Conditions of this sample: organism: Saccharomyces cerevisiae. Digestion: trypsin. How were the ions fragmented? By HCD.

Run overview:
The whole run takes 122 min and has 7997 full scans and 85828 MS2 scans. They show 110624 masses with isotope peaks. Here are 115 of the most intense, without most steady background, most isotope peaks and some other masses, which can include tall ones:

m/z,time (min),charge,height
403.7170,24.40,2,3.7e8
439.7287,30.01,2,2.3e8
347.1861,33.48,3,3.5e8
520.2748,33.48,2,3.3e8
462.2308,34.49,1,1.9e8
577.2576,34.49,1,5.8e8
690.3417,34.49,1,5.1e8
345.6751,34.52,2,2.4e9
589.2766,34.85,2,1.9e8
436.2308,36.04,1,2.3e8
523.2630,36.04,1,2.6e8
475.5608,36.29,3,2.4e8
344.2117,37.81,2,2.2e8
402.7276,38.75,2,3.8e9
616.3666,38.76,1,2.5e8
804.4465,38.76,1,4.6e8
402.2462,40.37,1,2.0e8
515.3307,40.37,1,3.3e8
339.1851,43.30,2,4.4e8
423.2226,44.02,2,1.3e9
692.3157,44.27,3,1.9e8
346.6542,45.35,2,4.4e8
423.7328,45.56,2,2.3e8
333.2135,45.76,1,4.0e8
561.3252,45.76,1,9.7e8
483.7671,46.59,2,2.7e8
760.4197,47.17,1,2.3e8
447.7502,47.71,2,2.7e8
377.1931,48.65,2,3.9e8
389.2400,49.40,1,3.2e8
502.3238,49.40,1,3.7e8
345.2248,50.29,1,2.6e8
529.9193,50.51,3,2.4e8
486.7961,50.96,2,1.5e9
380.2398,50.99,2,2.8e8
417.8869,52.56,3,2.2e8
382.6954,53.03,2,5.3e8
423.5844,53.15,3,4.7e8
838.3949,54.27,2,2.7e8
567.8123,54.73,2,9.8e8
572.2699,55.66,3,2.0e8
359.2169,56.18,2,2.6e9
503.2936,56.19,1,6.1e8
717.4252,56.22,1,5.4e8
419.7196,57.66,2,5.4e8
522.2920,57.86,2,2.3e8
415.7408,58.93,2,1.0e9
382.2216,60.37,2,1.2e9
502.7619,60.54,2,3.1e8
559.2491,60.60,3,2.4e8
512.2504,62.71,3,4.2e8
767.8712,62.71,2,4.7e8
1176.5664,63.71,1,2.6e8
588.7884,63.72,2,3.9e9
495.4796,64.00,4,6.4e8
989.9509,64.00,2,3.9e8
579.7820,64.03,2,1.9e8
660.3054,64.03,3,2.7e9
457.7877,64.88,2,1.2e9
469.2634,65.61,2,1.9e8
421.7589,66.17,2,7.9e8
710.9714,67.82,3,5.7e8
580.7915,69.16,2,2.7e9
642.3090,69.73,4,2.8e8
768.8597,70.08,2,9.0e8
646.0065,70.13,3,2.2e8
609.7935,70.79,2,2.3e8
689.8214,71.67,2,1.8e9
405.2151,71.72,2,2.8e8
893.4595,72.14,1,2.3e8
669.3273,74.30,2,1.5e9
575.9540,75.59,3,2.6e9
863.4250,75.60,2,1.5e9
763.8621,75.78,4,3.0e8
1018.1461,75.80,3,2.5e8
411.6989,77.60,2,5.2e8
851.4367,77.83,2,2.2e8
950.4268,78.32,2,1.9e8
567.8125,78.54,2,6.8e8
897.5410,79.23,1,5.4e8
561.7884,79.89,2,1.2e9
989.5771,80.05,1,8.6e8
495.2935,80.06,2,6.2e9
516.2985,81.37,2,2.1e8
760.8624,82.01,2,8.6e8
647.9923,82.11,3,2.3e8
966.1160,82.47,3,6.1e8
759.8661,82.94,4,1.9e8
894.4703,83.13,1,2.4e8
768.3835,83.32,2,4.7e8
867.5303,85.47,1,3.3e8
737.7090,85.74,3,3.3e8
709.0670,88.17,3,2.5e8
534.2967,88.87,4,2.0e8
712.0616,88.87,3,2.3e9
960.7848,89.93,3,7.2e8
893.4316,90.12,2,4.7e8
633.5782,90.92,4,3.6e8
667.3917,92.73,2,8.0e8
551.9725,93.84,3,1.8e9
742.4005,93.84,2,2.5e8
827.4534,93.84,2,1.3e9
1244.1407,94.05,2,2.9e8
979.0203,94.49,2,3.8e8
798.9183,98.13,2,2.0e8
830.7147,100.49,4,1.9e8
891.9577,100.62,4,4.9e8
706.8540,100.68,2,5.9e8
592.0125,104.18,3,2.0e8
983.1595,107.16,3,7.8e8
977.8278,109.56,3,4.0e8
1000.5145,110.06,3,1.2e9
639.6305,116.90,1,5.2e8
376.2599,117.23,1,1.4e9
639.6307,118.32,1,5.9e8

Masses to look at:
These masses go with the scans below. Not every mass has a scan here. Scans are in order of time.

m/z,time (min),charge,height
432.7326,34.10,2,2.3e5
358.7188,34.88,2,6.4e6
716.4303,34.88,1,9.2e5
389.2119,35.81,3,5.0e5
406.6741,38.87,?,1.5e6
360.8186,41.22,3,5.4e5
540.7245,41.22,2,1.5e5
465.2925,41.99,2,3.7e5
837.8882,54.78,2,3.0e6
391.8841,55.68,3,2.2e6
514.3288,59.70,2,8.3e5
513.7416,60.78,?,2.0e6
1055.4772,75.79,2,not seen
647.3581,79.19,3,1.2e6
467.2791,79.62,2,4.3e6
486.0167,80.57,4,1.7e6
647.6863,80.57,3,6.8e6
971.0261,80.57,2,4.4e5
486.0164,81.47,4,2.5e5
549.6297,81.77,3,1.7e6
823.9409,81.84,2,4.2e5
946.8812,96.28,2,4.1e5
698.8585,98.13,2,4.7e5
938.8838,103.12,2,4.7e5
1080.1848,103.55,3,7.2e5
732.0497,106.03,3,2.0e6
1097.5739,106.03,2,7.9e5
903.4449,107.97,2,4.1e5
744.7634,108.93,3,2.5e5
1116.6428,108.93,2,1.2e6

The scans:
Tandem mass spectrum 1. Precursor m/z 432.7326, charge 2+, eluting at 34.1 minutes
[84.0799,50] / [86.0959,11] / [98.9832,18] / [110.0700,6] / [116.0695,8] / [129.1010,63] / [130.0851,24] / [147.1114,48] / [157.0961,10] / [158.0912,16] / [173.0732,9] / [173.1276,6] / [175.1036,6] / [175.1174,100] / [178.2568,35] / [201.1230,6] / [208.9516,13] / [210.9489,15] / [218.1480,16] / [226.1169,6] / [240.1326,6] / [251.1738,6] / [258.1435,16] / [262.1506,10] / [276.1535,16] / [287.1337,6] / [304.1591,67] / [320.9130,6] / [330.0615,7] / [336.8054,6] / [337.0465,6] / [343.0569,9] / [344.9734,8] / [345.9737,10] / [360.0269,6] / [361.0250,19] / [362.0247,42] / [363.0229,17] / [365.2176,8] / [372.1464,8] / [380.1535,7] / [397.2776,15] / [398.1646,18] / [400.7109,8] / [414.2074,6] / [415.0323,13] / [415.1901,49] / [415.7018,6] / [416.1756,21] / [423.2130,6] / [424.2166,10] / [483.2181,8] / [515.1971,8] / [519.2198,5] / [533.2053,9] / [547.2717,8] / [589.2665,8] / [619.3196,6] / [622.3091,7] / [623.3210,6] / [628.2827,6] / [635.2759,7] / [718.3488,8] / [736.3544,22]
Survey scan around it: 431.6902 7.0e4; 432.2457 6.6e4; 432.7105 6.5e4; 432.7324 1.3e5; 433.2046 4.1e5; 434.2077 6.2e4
Matches:
1. KNEQFAK (0.98)
Assignments:
mz,ion
147.1114,y1
218.1480,y2
365.2176,y3
622.3091,y5
736.3544,y6
718.3488,b6
129.1010,y1-H2O
130.0851,y1-NH3
201.1230,y2-NH3
226.1169,b2-NH3
483.2181,b4-NH3
424.2166,prec-NH3 2+
84.0799,imm K-NH3

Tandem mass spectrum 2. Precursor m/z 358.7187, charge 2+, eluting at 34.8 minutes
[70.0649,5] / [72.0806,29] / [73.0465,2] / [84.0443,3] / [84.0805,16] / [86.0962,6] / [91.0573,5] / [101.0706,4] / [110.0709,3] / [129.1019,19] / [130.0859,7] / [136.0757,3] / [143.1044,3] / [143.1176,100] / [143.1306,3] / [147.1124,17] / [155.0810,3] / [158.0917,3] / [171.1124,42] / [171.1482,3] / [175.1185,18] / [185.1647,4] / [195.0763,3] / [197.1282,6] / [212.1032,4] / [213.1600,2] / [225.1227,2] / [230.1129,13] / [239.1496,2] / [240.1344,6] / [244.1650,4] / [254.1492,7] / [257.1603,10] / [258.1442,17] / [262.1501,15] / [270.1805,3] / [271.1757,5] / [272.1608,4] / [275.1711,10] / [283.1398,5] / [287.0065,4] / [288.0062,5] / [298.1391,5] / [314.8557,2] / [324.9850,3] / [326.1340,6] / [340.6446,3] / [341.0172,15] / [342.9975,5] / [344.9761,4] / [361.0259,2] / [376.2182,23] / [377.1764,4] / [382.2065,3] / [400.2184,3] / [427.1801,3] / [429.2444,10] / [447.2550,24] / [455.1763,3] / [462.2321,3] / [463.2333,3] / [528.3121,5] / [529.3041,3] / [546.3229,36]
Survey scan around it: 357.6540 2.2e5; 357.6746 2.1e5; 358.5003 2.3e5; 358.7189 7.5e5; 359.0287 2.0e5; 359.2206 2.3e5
Matches:
1. AVVATQK (0.99)
Assignments:
mz,ion
147.1124,y1
275.1711,y2
376.2182,y3
447.2550,y4
546.3229,y5
171.1124,b2
270.1805,b3
129.1019,y1-H2O
130.0859,y1-NH3
257.1603,y2-H2O
258.1442,y2-NH3
429.2444,y4-H2O
528.3121,y5-H2O
143.1176,a2
212.1032,int(TQ-H2O)
230.1129,int(TQ)
254.1492,int(VAT-H2O)
272.1608,int(VAT)
400.2184,int(VATQ)
72.0806,imm V
84.0443,imm Q-NH3
84.0805,imm K-NH3
101.0706,imm Q

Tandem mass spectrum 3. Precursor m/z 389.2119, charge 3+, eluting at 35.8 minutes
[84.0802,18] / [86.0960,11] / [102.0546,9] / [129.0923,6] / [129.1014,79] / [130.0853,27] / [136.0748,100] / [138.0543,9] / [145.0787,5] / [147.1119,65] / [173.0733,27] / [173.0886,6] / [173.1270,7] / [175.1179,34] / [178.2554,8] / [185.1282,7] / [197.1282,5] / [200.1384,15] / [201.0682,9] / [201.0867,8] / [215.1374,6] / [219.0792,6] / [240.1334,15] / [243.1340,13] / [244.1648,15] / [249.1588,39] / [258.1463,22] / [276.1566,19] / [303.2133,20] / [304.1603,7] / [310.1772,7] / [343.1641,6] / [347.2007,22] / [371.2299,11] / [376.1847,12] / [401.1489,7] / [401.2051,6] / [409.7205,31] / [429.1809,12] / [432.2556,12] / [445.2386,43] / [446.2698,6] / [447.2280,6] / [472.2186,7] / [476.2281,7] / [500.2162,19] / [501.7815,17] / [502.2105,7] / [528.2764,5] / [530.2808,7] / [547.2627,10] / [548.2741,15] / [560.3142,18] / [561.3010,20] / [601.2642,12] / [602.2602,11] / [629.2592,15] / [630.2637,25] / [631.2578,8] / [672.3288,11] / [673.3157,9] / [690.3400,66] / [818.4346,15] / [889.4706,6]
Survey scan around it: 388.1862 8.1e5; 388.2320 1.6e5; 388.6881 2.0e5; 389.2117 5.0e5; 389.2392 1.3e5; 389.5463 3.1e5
Matches:
1. YLAKEEEKR (0.99)
Assignments:
mz,ion
175.1179,y1
303.2133,y2
432.2556,y3
561.3010,y4
690.3400,y5
818.4346,y6
409.7205,y6 2+
889.4706,y7
445.2386,y7 2+
501.7815,y8 2+
672.3288,y5-H2O
673.3157,y5-NH3
401.2051,y6-NH3 2+
249.1588,a2
84.0802,imm K-NH3
86.0960,imm L/I
102.0546,imm E
136.0748,imm Y

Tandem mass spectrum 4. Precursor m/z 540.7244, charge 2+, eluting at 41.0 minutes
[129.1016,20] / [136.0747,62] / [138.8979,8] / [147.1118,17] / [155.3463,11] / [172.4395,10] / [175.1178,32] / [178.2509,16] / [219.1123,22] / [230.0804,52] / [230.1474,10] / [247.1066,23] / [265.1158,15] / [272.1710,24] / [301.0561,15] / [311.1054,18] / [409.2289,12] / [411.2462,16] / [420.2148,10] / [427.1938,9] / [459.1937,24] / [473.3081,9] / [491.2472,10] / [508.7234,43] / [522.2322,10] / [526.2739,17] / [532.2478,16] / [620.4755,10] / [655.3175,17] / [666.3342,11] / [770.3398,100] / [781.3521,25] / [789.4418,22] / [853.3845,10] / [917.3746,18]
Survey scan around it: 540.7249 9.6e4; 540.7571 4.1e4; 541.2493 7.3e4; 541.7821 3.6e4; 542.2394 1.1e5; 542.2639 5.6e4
Matches:
1. YM(ox)DEDVHR (0.99)
Assignments:
mz,ion
175.1178,y1
411.2462,y3
526.2739,y4
655.3175,y5
770.3398,y6
917.3746,y7
459.1937,y7 2+
311.1054,b2
853.3845,y7-CH4SO
427.1938,y7-CH4SO 2+
247.1066,b2-CH4SO
508.7234,prec-CH4SO 2+
136.0747,imm Y

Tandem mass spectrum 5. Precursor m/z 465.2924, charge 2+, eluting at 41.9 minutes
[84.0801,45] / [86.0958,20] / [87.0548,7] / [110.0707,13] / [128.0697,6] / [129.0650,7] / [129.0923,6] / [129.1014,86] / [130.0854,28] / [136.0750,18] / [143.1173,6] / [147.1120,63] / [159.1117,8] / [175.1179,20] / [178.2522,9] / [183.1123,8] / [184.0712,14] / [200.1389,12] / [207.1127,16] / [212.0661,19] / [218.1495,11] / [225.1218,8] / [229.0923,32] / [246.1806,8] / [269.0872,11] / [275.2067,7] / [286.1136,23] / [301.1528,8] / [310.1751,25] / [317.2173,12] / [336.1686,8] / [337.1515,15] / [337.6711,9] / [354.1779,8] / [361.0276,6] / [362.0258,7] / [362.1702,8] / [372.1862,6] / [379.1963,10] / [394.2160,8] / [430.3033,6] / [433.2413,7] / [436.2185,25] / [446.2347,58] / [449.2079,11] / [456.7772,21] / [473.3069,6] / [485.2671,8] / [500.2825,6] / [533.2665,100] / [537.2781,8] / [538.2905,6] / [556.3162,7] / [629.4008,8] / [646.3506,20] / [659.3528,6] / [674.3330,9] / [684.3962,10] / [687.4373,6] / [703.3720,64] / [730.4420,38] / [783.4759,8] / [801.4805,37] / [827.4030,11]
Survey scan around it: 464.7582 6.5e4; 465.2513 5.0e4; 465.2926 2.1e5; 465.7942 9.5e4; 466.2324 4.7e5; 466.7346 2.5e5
Matches:
1. KATAQIAVK (0.99)
Assignments:
mz,ion
147.1120,y1
246.1806,y2
317.2173,y3
430.3033,y4
629.4008,y6
730.4420,y7
801.4805,y8
200.1389,b2
500.2825,b5
684.3962,b7
783.4759,b8
129.1014,y1-H2O
130.0854,y1-NH3
183.1123,b2-NH3
456.7772,prec-NH3 2+
372.1862,int(ATAQ)
84.0801,imm K-NH3
86.0958,imm L/I
Further peaks fit a co-eluting peptide: NNGISPSSR (2+), giving y1 175.1179, b2 229.0923, b3 286.1136, y4 446.2347, y5 533.2665, y6 646.3506, y7 703.3720

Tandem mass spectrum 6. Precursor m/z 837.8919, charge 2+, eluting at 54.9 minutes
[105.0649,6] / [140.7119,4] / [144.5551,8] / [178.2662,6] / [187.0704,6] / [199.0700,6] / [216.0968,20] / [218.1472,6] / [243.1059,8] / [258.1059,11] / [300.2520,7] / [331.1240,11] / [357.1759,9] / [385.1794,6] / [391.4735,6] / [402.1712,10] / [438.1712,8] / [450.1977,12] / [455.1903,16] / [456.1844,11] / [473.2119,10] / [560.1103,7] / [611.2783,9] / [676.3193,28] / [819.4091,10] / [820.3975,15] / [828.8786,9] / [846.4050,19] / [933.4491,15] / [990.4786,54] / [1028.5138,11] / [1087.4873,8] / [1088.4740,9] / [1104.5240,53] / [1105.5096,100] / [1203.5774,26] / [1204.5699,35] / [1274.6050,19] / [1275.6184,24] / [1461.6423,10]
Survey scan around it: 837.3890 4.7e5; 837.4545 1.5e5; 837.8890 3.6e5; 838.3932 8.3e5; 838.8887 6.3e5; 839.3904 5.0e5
Matches: unidentified

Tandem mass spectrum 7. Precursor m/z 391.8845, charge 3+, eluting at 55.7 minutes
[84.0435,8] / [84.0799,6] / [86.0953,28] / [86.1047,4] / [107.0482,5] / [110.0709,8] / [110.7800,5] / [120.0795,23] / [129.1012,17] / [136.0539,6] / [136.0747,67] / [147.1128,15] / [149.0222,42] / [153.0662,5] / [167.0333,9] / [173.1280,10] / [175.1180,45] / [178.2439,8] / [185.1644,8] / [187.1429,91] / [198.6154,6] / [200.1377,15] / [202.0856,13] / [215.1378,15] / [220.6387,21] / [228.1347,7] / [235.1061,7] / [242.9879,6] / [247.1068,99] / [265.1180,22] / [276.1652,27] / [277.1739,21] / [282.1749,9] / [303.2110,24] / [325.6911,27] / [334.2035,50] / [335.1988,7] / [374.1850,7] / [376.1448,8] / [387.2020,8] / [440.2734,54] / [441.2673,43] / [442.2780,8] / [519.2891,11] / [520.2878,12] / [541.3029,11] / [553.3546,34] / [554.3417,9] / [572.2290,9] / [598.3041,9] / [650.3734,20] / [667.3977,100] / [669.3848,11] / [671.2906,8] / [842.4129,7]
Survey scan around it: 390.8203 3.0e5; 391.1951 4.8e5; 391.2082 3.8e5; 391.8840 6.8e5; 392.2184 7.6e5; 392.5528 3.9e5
Matches:
1. EYTINLHKR (0.50)
2. EYTINIHKR (0.50)
The I/L forms fit the peaks equally well.
Assignments for the first candidate:
mz,ion
175.1180,y1
303.2110,y2
440.2734,y3
220.6387,y3 2+
553.3546,y4
667.3977,y5
334.2035,y5 2+
441.2673,y7 2+
650.3734,y5-NH3
325.6911,y5-NH3 2+
376.1448,b3-H2O
265.1180,a2
187.1429,int(TI-CO)
200.1377,int(IN-CO)
215.1378,int(TI)
228.1347,int(IN)
84.0435,imm E-H2O
84.0799,imm K-NH3
86.0953,imm L/I
110.0709,imm H
136.0747,imm Y

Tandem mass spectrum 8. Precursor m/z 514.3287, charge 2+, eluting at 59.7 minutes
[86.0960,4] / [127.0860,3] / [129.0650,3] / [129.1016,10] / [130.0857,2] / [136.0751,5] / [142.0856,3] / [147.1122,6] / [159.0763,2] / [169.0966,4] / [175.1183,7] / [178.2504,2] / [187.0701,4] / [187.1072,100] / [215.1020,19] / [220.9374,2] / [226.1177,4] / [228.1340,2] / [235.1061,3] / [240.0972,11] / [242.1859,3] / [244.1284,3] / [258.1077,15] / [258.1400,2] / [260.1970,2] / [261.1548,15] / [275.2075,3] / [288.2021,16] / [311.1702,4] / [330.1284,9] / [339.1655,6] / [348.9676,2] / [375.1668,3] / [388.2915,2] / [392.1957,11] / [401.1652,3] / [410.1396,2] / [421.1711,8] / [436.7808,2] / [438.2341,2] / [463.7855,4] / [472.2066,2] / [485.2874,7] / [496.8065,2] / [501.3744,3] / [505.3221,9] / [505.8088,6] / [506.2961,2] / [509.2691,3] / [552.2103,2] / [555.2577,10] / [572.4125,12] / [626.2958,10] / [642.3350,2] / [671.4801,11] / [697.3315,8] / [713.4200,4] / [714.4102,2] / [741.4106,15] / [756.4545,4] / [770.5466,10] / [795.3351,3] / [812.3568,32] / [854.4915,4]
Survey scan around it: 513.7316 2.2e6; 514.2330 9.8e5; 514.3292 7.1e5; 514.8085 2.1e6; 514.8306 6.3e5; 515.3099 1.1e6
Matches:
1. EQVVAIIKK (0.99)
Assignments:
mz,ion
147.1122,y1
275.2075,y2
388.2915,y3
501.3744,y4
572.4125,y5
671.4801,y6
770.5466,y7
258.1077,b2
129.1016,y1-H2O
130.0857,y1-NH3
240.0972,b2-H2O
339.1655,b3-H2O
438.2341,b4-H2O
509.2691,b5-H2O
505.3221,prec-H2O 2+
86.0960,imm L/I

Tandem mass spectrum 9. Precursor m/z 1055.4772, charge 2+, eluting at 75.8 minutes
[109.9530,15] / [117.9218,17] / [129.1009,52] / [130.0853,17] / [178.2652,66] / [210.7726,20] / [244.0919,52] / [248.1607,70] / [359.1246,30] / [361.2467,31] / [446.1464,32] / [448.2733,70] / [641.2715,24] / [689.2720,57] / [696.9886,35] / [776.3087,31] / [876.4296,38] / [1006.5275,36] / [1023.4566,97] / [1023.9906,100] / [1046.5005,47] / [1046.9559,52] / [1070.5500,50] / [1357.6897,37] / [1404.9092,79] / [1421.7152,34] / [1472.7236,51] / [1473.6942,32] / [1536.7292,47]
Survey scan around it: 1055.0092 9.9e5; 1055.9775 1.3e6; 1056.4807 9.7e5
Matches:
1. DQDSKDSTYSM(ox)SSTLSLTK (0.99)
Assignments:
mz,ion
248.1607,y2
361.2467,y3
448.2733,y4
1070.5500,y10
1536.7292,y14
876.4296,y16 2+
244.0919,b2
359.1246,b3
446.1464,b4
689.2720,b6
776.3087,b7
130.0853,y1-NH3
1357.6897,y13-CH4SO
1472.7236,y14-CH4SO
1046.9559,prec-NH3 2+

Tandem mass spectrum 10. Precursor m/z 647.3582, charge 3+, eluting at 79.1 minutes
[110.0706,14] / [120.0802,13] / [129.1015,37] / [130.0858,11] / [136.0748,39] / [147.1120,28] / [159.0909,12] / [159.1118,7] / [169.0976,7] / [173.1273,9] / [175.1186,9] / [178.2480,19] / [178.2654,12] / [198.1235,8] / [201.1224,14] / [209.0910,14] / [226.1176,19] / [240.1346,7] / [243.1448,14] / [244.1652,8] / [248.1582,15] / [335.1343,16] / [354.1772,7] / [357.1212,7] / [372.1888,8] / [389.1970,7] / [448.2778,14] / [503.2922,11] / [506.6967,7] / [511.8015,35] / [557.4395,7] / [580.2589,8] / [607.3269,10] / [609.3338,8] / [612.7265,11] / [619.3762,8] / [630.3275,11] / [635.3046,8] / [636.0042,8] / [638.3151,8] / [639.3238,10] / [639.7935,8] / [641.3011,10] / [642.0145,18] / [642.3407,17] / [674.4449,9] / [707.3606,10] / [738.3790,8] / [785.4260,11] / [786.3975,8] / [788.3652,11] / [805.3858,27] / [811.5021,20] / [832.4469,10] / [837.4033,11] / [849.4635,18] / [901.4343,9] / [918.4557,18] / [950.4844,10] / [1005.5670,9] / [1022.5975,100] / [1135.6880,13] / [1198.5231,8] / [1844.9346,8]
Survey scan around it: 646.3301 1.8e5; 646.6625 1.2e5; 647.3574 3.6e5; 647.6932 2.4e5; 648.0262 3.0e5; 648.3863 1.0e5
Matches:
1. NKEVNGYIPNHLISLTK (0.99)
Assignments:
mz,ion
147.1120,y1
248.1582,y2
448.2778,y4
674.4449,y6
811.5021,y7
1022.5975,y9
511.8015,y9 2+
1135.6880,y10
849.4635,y15 2+
243.1448,b2
372.1888,b3
805.3858,b7
918.4557,b8
129.1015,y1-H2O
130.0858,y1-NH3
1005.5670,y9-NH3
503.2922,y9-NH3 2+
226.1176,b2-NH3
354.1772,b3-H2O
788.3652,b7-NH3
901.4343,b8-NH3
738.3790,b13-NH3 2+
173.1273,int(IS-CO)
201.1224,int(IS)
335.1343,int(NGY)
110.0706,imm H
136.0748,imm Y

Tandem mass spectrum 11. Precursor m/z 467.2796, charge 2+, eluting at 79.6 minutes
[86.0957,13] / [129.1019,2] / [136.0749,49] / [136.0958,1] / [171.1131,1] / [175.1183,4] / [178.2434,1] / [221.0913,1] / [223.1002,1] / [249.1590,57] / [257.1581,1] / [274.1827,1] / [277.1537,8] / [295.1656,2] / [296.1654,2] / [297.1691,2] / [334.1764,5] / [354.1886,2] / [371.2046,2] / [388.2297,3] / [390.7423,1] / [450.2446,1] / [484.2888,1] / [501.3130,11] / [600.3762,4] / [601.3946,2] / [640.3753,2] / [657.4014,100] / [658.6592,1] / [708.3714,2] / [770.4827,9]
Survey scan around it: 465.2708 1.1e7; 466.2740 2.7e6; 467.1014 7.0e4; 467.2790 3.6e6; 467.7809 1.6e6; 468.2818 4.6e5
Matches:
1. YIGVLNVR (0.99)
Assignments:
mz,ion
175.1183,y1
274.1827,y2
388.2297,y3
501.3130,y4
600.3762,y5
657.4014,y6
770.4827,y7
277.1537,b2
334.1764,b3
257.1581,y2-NH3
371.2046,y3-NH3
484.2888,y4-NH3
640.3753,y6-NH3
249.1590,a2
171.1131,int(IG)
86.0957,imm L/I
136.0749,imm Y

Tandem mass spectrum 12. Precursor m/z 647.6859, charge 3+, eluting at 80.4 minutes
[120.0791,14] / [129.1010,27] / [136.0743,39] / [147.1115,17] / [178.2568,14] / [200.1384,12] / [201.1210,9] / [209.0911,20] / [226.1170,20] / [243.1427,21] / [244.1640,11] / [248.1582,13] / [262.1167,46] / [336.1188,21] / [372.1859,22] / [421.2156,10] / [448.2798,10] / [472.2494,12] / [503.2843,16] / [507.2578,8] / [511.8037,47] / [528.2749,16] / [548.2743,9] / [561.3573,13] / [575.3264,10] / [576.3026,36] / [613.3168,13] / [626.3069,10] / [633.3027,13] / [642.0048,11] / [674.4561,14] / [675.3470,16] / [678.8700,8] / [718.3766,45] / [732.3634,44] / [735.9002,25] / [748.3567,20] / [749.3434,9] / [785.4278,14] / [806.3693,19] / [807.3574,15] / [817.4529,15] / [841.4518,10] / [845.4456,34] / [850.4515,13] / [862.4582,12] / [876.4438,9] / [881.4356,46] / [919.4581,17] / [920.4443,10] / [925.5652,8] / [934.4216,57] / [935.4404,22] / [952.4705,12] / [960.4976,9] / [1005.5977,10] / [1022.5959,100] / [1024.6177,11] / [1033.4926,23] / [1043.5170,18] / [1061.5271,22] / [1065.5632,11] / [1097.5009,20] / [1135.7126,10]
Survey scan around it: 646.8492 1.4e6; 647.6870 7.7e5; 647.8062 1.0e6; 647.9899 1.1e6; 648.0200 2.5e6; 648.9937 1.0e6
Compared with scan 10, this peptide measures about 0.98 Da heavier. Recurring here: scan 10's b2, b3, y1, y2, y4, y6, y9 and y9 2+. Shifted by that mass: that scan's b7 to 806.3693, b8 to 919.4581.
Matches:
1. NKEVN(deam)GYIPNHLISLTK (0.85)
Assignments:
mz,ion
147.1115,y1
248.1582,y2
448.2798,y4
561.3573,y5
674.4561,y6
1022.5959,y9
511.8037,y9 2+
735.9002,y13 2+
785.4278,y14 2+
243.1427,b2
372.1859,b3
806.3693,b7
919.4581,b8
129.1010,y1-H2O
503.2843,y9-NH3 2+
841.4518,y15-NH3 2+
226.1170,b2-NH3
642.0048,prec-NH3 3+
336.1188,int(N(deam)GY)
575.3264,int(PNHLI)
136.0743,imm Y

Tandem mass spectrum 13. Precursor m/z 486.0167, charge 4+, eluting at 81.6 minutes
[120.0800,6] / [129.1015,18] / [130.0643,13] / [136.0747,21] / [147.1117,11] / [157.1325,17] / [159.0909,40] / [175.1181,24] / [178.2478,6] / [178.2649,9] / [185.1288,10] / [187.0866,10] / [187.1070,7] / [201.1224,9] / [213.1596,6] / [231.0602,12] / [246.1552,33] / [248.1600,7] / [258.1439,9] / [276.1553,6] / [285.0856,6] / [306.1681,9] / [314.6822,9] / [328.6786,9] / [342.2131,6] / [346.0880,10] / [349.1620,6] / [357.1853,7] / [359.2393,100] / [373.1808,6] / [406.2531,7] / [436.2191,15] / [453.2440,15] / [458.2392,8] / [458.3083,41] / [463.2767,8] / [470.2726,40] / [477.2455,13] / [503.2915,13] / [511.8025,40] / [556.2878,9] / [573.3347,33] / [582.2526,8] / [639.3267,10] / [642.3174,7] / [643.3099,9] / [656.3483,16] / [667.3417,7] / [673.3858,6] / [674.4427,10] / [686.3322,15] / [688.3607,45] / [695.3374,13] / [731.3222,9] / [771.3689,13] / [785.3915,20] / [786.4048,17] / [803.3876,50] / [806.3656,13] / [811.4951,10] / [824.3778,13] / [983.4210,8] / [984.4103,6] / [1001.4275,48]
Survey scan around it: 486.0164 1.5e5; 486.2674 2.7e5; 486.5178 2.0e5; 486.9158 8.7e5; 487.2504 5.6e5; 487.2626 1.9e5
The same neutral mass as scan 12, at another charge. Shared peaks include scan 12's b7, y1, y2, y6 and y9 2+.
Matches:
1. NKEVN(deam)GYIPNHLISLTK (0.75)
2. N(deam)KEVNGYIPNHLISLTK (0.20)
The fragments leave the site open.
Assignments for the first candidate:
mz,ion
147.1117,y1
248.1600,y2
674.4427,y6
811.4951,y7
406.2531,y7 2+
463.2767,y8 2+
511.8025,y9 2+
643.3099,b6
806.3656,b7
129.1015,y1-H2O
503.2915,y9-NH3 2+
453.2440,b4-H2O
136.0747,imm Y

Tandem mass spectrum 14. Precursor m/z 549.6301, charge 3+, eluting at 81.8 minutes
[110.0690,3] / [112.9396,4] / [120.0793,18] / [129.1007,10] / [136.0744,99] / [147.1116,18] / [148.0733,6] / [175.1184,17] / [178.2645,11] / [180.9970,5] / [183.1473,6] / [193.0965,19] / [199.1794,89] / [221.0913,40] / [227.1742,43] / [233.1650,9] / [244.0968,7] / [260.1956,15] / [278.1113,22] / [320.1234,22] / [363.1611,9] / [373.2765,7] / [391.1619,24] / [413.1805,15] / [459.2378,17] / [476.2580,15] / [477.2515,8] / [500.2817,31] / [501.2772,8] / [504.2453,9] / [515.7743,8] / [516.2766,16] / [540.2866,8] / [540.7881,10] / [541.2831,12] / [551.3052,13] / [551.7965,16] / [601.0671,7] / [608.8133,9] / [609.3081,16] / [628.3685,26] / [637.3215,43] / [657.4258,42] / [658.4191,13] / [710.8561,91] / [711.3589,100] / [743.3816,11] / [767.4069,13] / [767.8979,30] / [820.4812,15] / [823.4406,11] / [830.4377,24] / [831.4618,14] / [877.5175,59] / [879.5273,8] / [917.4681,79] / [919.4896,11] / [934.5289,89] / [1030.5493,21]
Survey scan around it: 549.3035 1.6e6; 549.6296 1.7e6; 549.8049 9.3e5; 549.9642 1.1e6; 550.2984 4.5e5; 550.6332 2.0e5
Matches:
1. ILFGDAISSDKPIDR (0.99)
Assignments:
mz,ion
175.1184,y1
500.2817,y4
628.3685,y5
830.4377,y7
917.4681,y8
459.2378,y8 2+
1030.5493,y9
515.7743,y9 2+
551.3052,y10 2+
608.8133,y11 2+
637.3215,y12 2+
710.8561,y13 2+
767.4069,y14 2+
227.1742,b2
199.1794,a2
320.1234,int(FGD)
391.1619,int(FGDA)
120.0793,imm F
711.3589,y13 2+ isotope

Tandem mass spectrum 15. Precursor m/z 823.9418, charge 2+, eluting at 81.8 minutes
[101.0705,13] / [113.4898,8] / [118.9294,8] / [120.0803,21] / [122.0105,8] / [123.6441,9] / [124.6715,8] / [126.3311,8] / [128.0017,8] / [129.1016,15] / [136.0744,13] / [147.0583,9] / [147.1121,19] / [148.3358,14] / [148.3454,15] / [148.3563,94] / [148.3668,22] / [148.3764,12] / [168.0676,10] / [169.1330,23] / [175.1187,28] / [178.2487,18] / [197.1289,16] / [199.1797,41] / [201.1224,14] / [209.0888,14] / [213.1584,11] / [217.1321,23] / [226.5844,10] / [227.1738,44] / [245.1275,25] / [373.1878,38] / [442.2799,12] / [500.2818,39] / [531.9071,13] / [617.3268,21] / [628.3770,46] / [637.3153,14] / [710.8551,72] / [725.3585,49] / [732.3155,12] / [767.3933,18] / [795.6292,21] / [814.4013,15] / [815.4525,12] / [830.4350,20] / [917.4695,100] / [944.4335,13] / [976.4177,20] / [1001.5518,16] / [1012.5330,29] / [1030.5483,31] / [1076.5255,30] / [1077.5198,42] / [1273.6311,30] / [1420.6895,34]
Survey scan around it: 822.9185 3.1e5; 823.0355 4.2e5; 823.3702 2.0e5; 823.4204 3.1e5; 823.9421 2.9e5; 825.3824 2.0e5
The same neutral mass as scan 14, at another charge and at about the same time. Recurring here: scan 14's y4, y5, y7, y8, y9, y12 2+, y13 2+ and y14 2+.
Matches:
1. ILFGDAISSDKPIDR (0.99)
Assignments:
mz,ion
175.1187,y1
500.2818,y4
628.3770,y5
830.4350,y7
917.4695,y8
1030.5483,y9
1273.6311,y12
637.3153,y12 2+
1420.6895,y13
710.8551,y13 2+
767.3933,y14 2+
227.1738,b2
617.3268,b6
1012.5330,y9-H2O
199.1797,a2
201.1224,int(IS)
120.0803,imm F

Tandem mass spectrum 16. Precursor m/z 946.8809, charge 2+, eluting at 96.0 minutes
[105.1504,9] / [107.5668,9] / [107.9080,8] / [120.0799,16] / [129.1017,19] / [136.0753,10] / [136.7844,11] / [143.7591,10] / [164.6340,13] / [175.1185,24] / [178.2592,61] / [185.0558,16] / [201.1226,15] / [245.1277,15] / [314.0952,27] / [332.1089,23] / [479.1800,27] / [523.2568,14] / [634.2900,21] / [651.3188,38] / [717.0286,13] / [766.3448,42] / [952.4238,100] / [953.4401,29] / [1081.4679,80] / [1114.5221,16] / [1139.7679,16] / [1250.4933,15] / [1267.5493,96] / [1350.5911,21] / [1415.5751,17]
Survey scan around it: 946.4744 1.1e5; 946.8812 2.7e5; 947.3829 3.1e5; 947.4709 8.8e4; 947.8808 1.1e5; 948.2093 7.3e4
Matches:
1. DSEFM(ox)WEWDQGYQR (0.99)
Assignments:
mz,ion
175.1185,y1
523.2568,y4
651.3188,y5
766.3448,y6
952.4238,y7
1081.4679,y8
1267.5493,y9
332.1089,b3
479.1800,b4
1350.5911,y10-CH4SO
185.0558,b2-H2O
314.0952,b3-H2O
120.0799,imm F
136.0753,imm Y

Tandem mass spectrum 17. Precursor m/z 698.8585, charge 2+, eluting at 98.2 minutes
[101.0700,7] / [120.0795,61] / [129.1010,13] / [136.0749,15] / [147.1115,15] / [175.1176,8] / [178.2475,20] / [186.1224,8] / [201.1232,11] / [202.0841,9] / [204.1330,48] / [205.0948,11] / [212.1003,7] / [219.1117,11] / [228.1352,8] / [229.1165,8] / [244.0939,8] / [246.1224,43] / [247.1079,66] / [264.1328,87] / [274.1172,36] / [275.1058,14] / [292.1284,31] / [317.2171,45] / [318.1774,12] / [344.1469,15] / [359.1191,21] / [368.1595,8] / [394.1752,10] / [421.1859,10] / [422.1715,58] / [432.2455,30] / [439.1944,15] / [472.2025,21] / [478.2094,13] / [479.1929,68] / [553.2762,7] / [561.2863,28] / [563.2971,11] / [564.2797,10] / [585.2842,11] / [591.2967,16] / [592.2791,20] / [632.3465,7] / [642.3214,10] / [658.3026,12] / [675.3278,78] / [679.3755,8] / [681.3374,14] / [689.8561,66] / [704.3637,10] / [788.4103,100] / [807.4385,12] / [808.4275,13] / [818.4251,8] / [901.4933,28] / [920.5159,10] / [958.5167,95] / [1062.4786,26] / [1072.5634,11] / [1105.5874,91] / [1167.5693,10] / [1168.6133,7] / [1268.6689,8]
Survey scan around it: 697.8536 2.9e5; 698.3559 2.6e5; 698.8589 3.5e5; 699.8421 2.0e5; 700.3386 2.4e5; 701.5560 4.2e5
Matches:
1. QYFGLLNEDLGK (0.99)
Assignments:
mz,ion
147.1115,y1
204.1330,y2
317.2171,y3
432.2455,y4
561.2863,y5
675.3278,y6
788.4103,y7
901.4933,y8
958.5167,y9
1105.5874,y10
292.1284,b2
439.1944,b3
129.1010,y1-H2O
186.1224,y2-H2O
658.3026,y6-NH3
274.1172,b2-H2O
275.1058,b2-NH3
421.1859,b3-H2O
422.1715,b3-NH3
478.2094,b4-H2O
479.1929,b4-NH3
591.2967,b5-H2O
592.2791,b5-NH3
704.3637,b6-H2O
818.4251,b7-H2O
1062.4786,b9-H2O
101.0700,a1
264.1328,a2
689.8561,prec-H2O 2+
201.1232,int(DL-CO)
205.0948,int(FG)
228.1352,int(LN)
229.1165,int(DL)
244.0939,int(NE)
318.1774,int(FGL)
359.1191,int(NED)
368.1595,int(YFG)
472.2025,int(LNED)
120.0795,imm F
136.0749,imm Y

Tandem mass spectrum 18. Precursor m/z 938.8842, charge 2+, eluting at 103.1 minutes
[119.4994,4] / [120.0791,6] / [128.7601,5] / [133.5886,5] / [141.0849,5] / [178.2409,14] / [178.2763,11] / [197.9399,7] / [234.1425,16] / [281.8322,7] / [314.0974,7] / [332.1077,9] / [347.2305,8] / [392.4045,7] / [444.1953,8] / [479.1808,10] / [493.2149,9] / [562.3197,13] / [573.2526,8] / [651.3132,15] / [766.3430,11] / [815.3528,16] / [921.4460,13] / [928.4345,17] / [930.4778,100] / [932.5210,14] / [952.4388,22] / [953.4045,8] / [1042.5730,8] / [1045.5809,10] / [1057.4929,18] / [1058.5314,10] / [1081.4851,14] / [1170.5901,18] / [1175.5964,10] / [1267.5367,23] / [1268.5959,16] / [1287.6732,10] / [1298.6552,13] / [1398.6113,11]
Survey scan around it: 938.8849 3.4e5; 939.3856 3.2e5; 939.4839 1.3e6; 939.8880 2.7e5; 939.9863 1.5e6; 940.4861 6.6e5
Relative to scan 16, the neutral mass is about 15.99 Da lighter. Recurring here: that scan's b3, b4, y5, y6, y7, y8 and y9.
Matches:
1. DSEFMWEWDQGYQR (0.99)
Assignments:
mz,ion
651.3132,y5
766.3430,y6
952.4388,y7
1081.4851,y8
1267.5367,y9
1398.6113,y10
332.1077,b3
479.1808,b4
314.0974,b3-H2O
120.0791,imm F

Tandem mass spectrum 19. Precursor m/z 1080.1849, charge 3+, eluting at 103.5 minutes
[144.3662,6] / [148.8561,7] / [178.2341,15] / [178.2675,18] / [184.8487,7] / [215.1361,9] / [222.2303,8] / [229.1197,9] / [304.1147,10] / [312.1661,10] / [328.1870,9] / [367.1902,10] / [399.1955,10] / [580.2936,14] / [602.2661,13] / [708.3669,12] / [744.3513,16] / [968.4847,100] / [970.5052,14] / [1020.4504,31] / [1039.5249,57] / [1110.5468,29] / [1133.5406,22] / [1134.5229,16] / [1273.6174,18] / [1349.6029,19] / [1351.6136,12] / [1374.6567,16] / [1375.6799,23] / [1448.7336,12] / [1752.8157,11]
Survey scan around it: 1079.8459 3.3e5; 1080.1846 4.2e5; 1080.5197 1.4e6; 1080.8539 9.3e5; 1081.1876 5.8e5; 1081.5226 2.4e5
Matches:
1. GGGC[+71.0371]RLEFELTDSLSDITYAAPYQNVGYK (0.90)
Assignments:
mz,ion
708.3669,y6
968.4847,y8
1039.5249,y9
1110.5468,y10
1273.6174,y11
1374.6567,y12
744.3513,b7
1020.4504,b9
1133.5406,b10
1349.6029,b12
229.1197,int(DI)
304.1147,int(TDS)
399.1955,int(QNVG)

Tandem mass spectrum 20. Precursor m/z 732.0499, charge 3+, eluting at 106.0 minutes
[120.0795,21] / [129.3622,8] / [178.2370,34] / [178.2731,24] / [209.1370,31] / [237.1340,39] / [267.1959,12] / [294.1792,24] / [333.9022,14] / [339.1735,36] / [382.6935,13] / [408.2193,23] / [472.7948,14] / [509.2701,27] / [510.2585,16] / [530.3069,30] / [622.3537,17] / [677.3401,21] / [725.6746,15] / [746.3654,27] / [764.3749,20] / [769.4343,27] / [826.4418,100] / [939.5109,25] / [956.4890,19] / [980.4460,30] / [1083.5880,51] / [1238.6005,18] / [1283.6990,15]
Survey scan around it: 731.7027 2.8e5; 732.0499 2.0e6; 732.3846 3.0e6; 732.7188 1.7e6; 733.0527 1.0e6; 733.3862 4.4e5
Matches:
1. HVPPVM(ox)SFSLGSLGFLTNFK (0.99)
Assignments:
mz,ion
294.1792,y2
408.2193,y3
509.2701,y4
622.3537,y5
769.4343,y6
826.4418,y7
1083.5880,y10
1283.6990,y12
237.1340,b2
530.3069,b5
677.3401,b6
339.1735,b6 2+
764.3749,b7
382.6935,b7 2+
746.3654,b7-H2O
209.1370,a2
120.0795,imm F

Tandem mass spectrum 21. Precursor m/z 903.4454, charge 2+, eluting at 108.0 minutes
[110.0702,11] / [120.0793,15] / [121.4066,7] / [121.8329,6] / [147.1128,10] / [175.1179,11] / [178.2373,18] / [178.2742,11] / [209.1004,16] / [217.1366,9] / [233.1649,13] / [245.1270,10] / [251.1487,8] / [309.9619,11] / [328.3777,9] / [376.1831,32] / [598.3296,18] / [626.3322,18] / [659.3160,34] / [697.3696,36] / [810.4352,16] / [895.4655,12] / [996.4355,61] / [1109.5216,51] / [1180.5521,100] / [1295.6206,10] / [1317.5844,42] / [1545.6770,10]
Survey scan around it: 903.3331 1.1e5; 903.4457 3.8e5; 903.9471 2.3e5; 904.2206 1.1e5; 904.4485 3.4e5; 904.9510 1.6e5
Matches:
1. FLDIHAIYEEQQGSR (0.90)
Assignments:
mz,ion
175.1179,y1
996.4355,y8
1109.5216,y9
1180.5521,y10
659.3160,y11 2+
376.1831,b3
626.3322,b5
697.3696,b6
810.4352,b7
245.1270,y2-NH3
233.1649,a2
598.3296,a5
251.1487,int(IH)
110.0702,imm H
120.0793,imm F

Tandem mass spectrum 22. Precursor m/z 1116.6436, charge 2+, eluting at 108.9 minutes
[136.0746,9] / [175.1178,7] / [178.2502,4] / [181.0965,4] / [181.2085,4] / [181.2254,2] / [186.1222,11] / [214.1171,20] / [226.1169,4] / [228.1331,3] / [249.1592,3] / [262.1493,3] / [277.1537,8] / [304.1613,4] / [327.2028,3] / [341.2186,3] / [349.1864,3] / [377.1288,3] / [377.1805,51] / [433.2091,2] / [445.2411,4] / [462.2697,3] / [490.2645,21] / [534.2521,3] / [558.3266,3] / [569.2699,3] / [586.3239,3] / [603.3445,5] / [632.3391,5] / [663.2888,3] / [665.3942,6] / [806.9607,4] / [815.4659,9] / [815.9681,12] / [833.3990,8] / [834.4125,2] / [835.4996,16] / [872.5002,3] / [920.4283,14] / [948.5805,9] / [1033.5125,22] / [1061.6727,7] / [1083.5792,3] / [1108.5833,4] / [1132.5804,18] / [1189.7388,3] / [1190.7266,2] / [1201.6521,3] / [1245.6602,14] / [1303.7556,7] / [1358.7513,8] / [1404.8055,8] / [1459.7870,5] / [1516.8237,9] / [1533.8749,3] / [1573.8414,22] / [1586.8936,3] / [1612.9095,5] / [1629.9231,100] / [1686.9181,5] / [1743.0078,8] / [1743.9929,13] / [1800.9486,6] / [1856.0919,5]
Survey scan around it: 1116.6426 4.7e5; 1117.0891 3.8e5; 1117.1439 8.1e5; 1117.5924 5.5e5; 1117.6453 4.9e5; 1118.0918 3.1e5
Matches:
1. NVYLLPQTNQLLGLYTIIR (0.99)
Assignments:
mz,ion
175.1178,y1
665.3942,y5
835.4996,y7
948.5805,y8
1061.6727,y9
1303.7556,y11
1404.8055,y12
1629.9231,y14
815.4659,y14 2+
1743.0078,y15
1856.0919,y16
214.1171,b2
377.1805,b3
490.2645,b4
603.3445,b5
1612.9095,y14-NH3
806.9607,y14-NH3 2+
586.3239,b5-NH3
186.1222,a2
349.1864,a3
462.2697,a4
226.1169,int(PQ)
249.1592,int(YL-CO)
277.1537,int(YL)
136.0746,imm Y
815.9681,y14 2+ isotope
Further peaks fit a co-eluting peptide: FGVEGGLGGTLLVLSGIETEER (2+), giving b3 304.1613, b4 433.2091, y4 534.2521, y5 663.2888, y7 833.3990, y8 920.4283, y9 1033.5125, y10 1132.5804, y11 1245.6602, y12 1358.7513, y13 1459.7870, y14 1516.8237, y15 1573.8414, y16 1686.9181

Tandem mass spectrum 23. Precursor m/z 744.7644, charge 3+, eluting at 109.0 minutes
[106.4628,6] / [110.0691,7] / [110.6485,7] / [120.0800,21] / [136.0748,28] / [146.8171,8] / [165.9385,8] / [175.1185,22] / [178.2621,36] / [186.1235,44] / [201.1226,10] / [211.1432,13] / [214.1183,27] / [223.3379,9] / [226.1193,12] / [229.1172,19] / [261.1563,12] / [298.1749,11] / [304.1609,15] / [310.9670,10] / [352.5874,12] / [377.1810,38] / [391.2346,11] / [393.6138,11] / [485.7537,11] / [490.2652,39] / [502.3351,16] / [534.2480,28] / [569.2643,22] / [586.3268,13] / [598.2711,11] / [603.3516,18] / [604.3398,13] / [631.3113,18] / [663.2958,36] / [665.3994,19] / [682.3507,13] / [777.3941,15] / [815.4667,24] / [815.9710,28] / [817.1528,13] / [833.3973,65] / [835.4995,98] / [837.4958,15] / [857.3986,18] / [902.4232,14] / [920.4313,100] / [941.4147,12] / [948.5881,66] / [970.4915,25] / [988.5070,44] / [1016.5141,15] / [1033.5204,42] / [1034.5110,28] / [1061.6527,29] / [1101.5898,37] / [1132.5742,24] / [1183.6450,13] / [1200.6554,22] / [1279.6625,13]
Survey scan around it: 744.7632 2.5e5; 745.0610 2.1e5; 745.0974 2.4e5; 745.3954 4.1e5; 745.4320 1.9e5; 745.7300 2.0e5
The same neutral mass as scan 22, in a different charge state and at about the same time. The peaks in common include scan 22's b3, b4, b5, y1, y5, y7, y8 and y14 2+.
Matches:
1. NVYLLPQTNQLLGLYTIIR (0.99)
Assignments:
mz,ion
175.1185,y1
502.3351,y4
665.3994,y5
835.4995,y7
948.5881,y8
815.4667,y14 2+
214.1183,b2
377.1810,b3
490.2652,b4
603.3516,b5
586.3268,b5-NH3
186.1235,a2
569.2643,int(PQTNQ)
682.3507,int(PQTNQL)
136.0748,imm Y
815.9710,y14 2+ isotope
Further peaks fit a co-eluting peptide: FGVEGGLGGTLLVLSGIETEER (3+), giving y2 304.1609, y4 534.2480, y5 663.2958, y7 833.3973, y8 920.4313, b11 988.5070, y9 1033.5204, b12 1101.5898, b13 1200.6554

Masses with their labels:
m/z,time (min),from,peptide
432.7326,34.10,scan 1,KNEQFAK
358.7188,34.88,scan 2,AVVATQK
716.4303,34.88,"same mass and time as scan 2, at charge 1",AVVATQK
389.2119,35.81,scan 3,YLAKEEEKR
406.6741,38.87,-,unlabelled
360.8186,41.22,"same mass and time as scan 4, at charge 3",YM(ox)DEDVHR
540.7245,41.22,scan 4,YM(ox)DEDVHR
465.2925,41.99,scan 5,KATAQIAVK
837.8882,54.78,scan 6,unlabelled
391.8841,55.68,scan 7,EYTINLHKR (I or L uncertain)
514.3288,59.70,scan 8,EQVVAIIKK
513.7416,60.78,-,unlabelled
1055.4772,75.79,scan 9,DQDSKDSTYSM(ox)SSTLSLTK
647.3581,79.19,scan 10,NKEVNGYIPNHLISLTK
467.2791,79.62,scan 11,YIGVLNVR
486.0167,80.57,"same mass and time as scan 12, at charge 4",NKEVN(deam)GYIPNHLISLTK
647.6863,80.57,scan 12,NKEVN(deam)GYIPNHLISLTK
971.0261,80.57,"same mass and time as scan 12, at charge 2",NKEVN(deam)GYIPNHLISLTK
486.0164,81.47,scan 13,NKEVN(deam)GYIPNHLISLTK (site uncertain)
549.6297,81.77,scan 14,ILFGDAISSDKPIDR
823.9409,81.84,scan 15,ILFGDAISSDKPIDR
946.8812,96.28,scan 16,DSEFM(ox)WEWDQGYQR
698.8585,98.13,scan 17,QYFGLLNEDLGK
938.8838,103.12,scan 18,DSEFMWEWDQGYQR
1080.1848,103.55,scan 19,GGGC[+71.0371]RLEFELTDSLSDITYAAPYQNVGYK
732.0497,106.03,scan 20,HVPPVM(ox)SFSLGSLGFLTNFK
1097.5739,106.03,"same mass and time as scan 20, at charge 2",HVPPVM(ox)SFSLGSLGFLTNFK
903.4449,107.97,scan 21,FLDIHAIYEEQQGSR
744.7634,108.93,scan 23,NVYLLPQTNQLLGLYTIIR
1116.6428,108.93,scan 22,NVYLLPQTNQLLGLYTIIR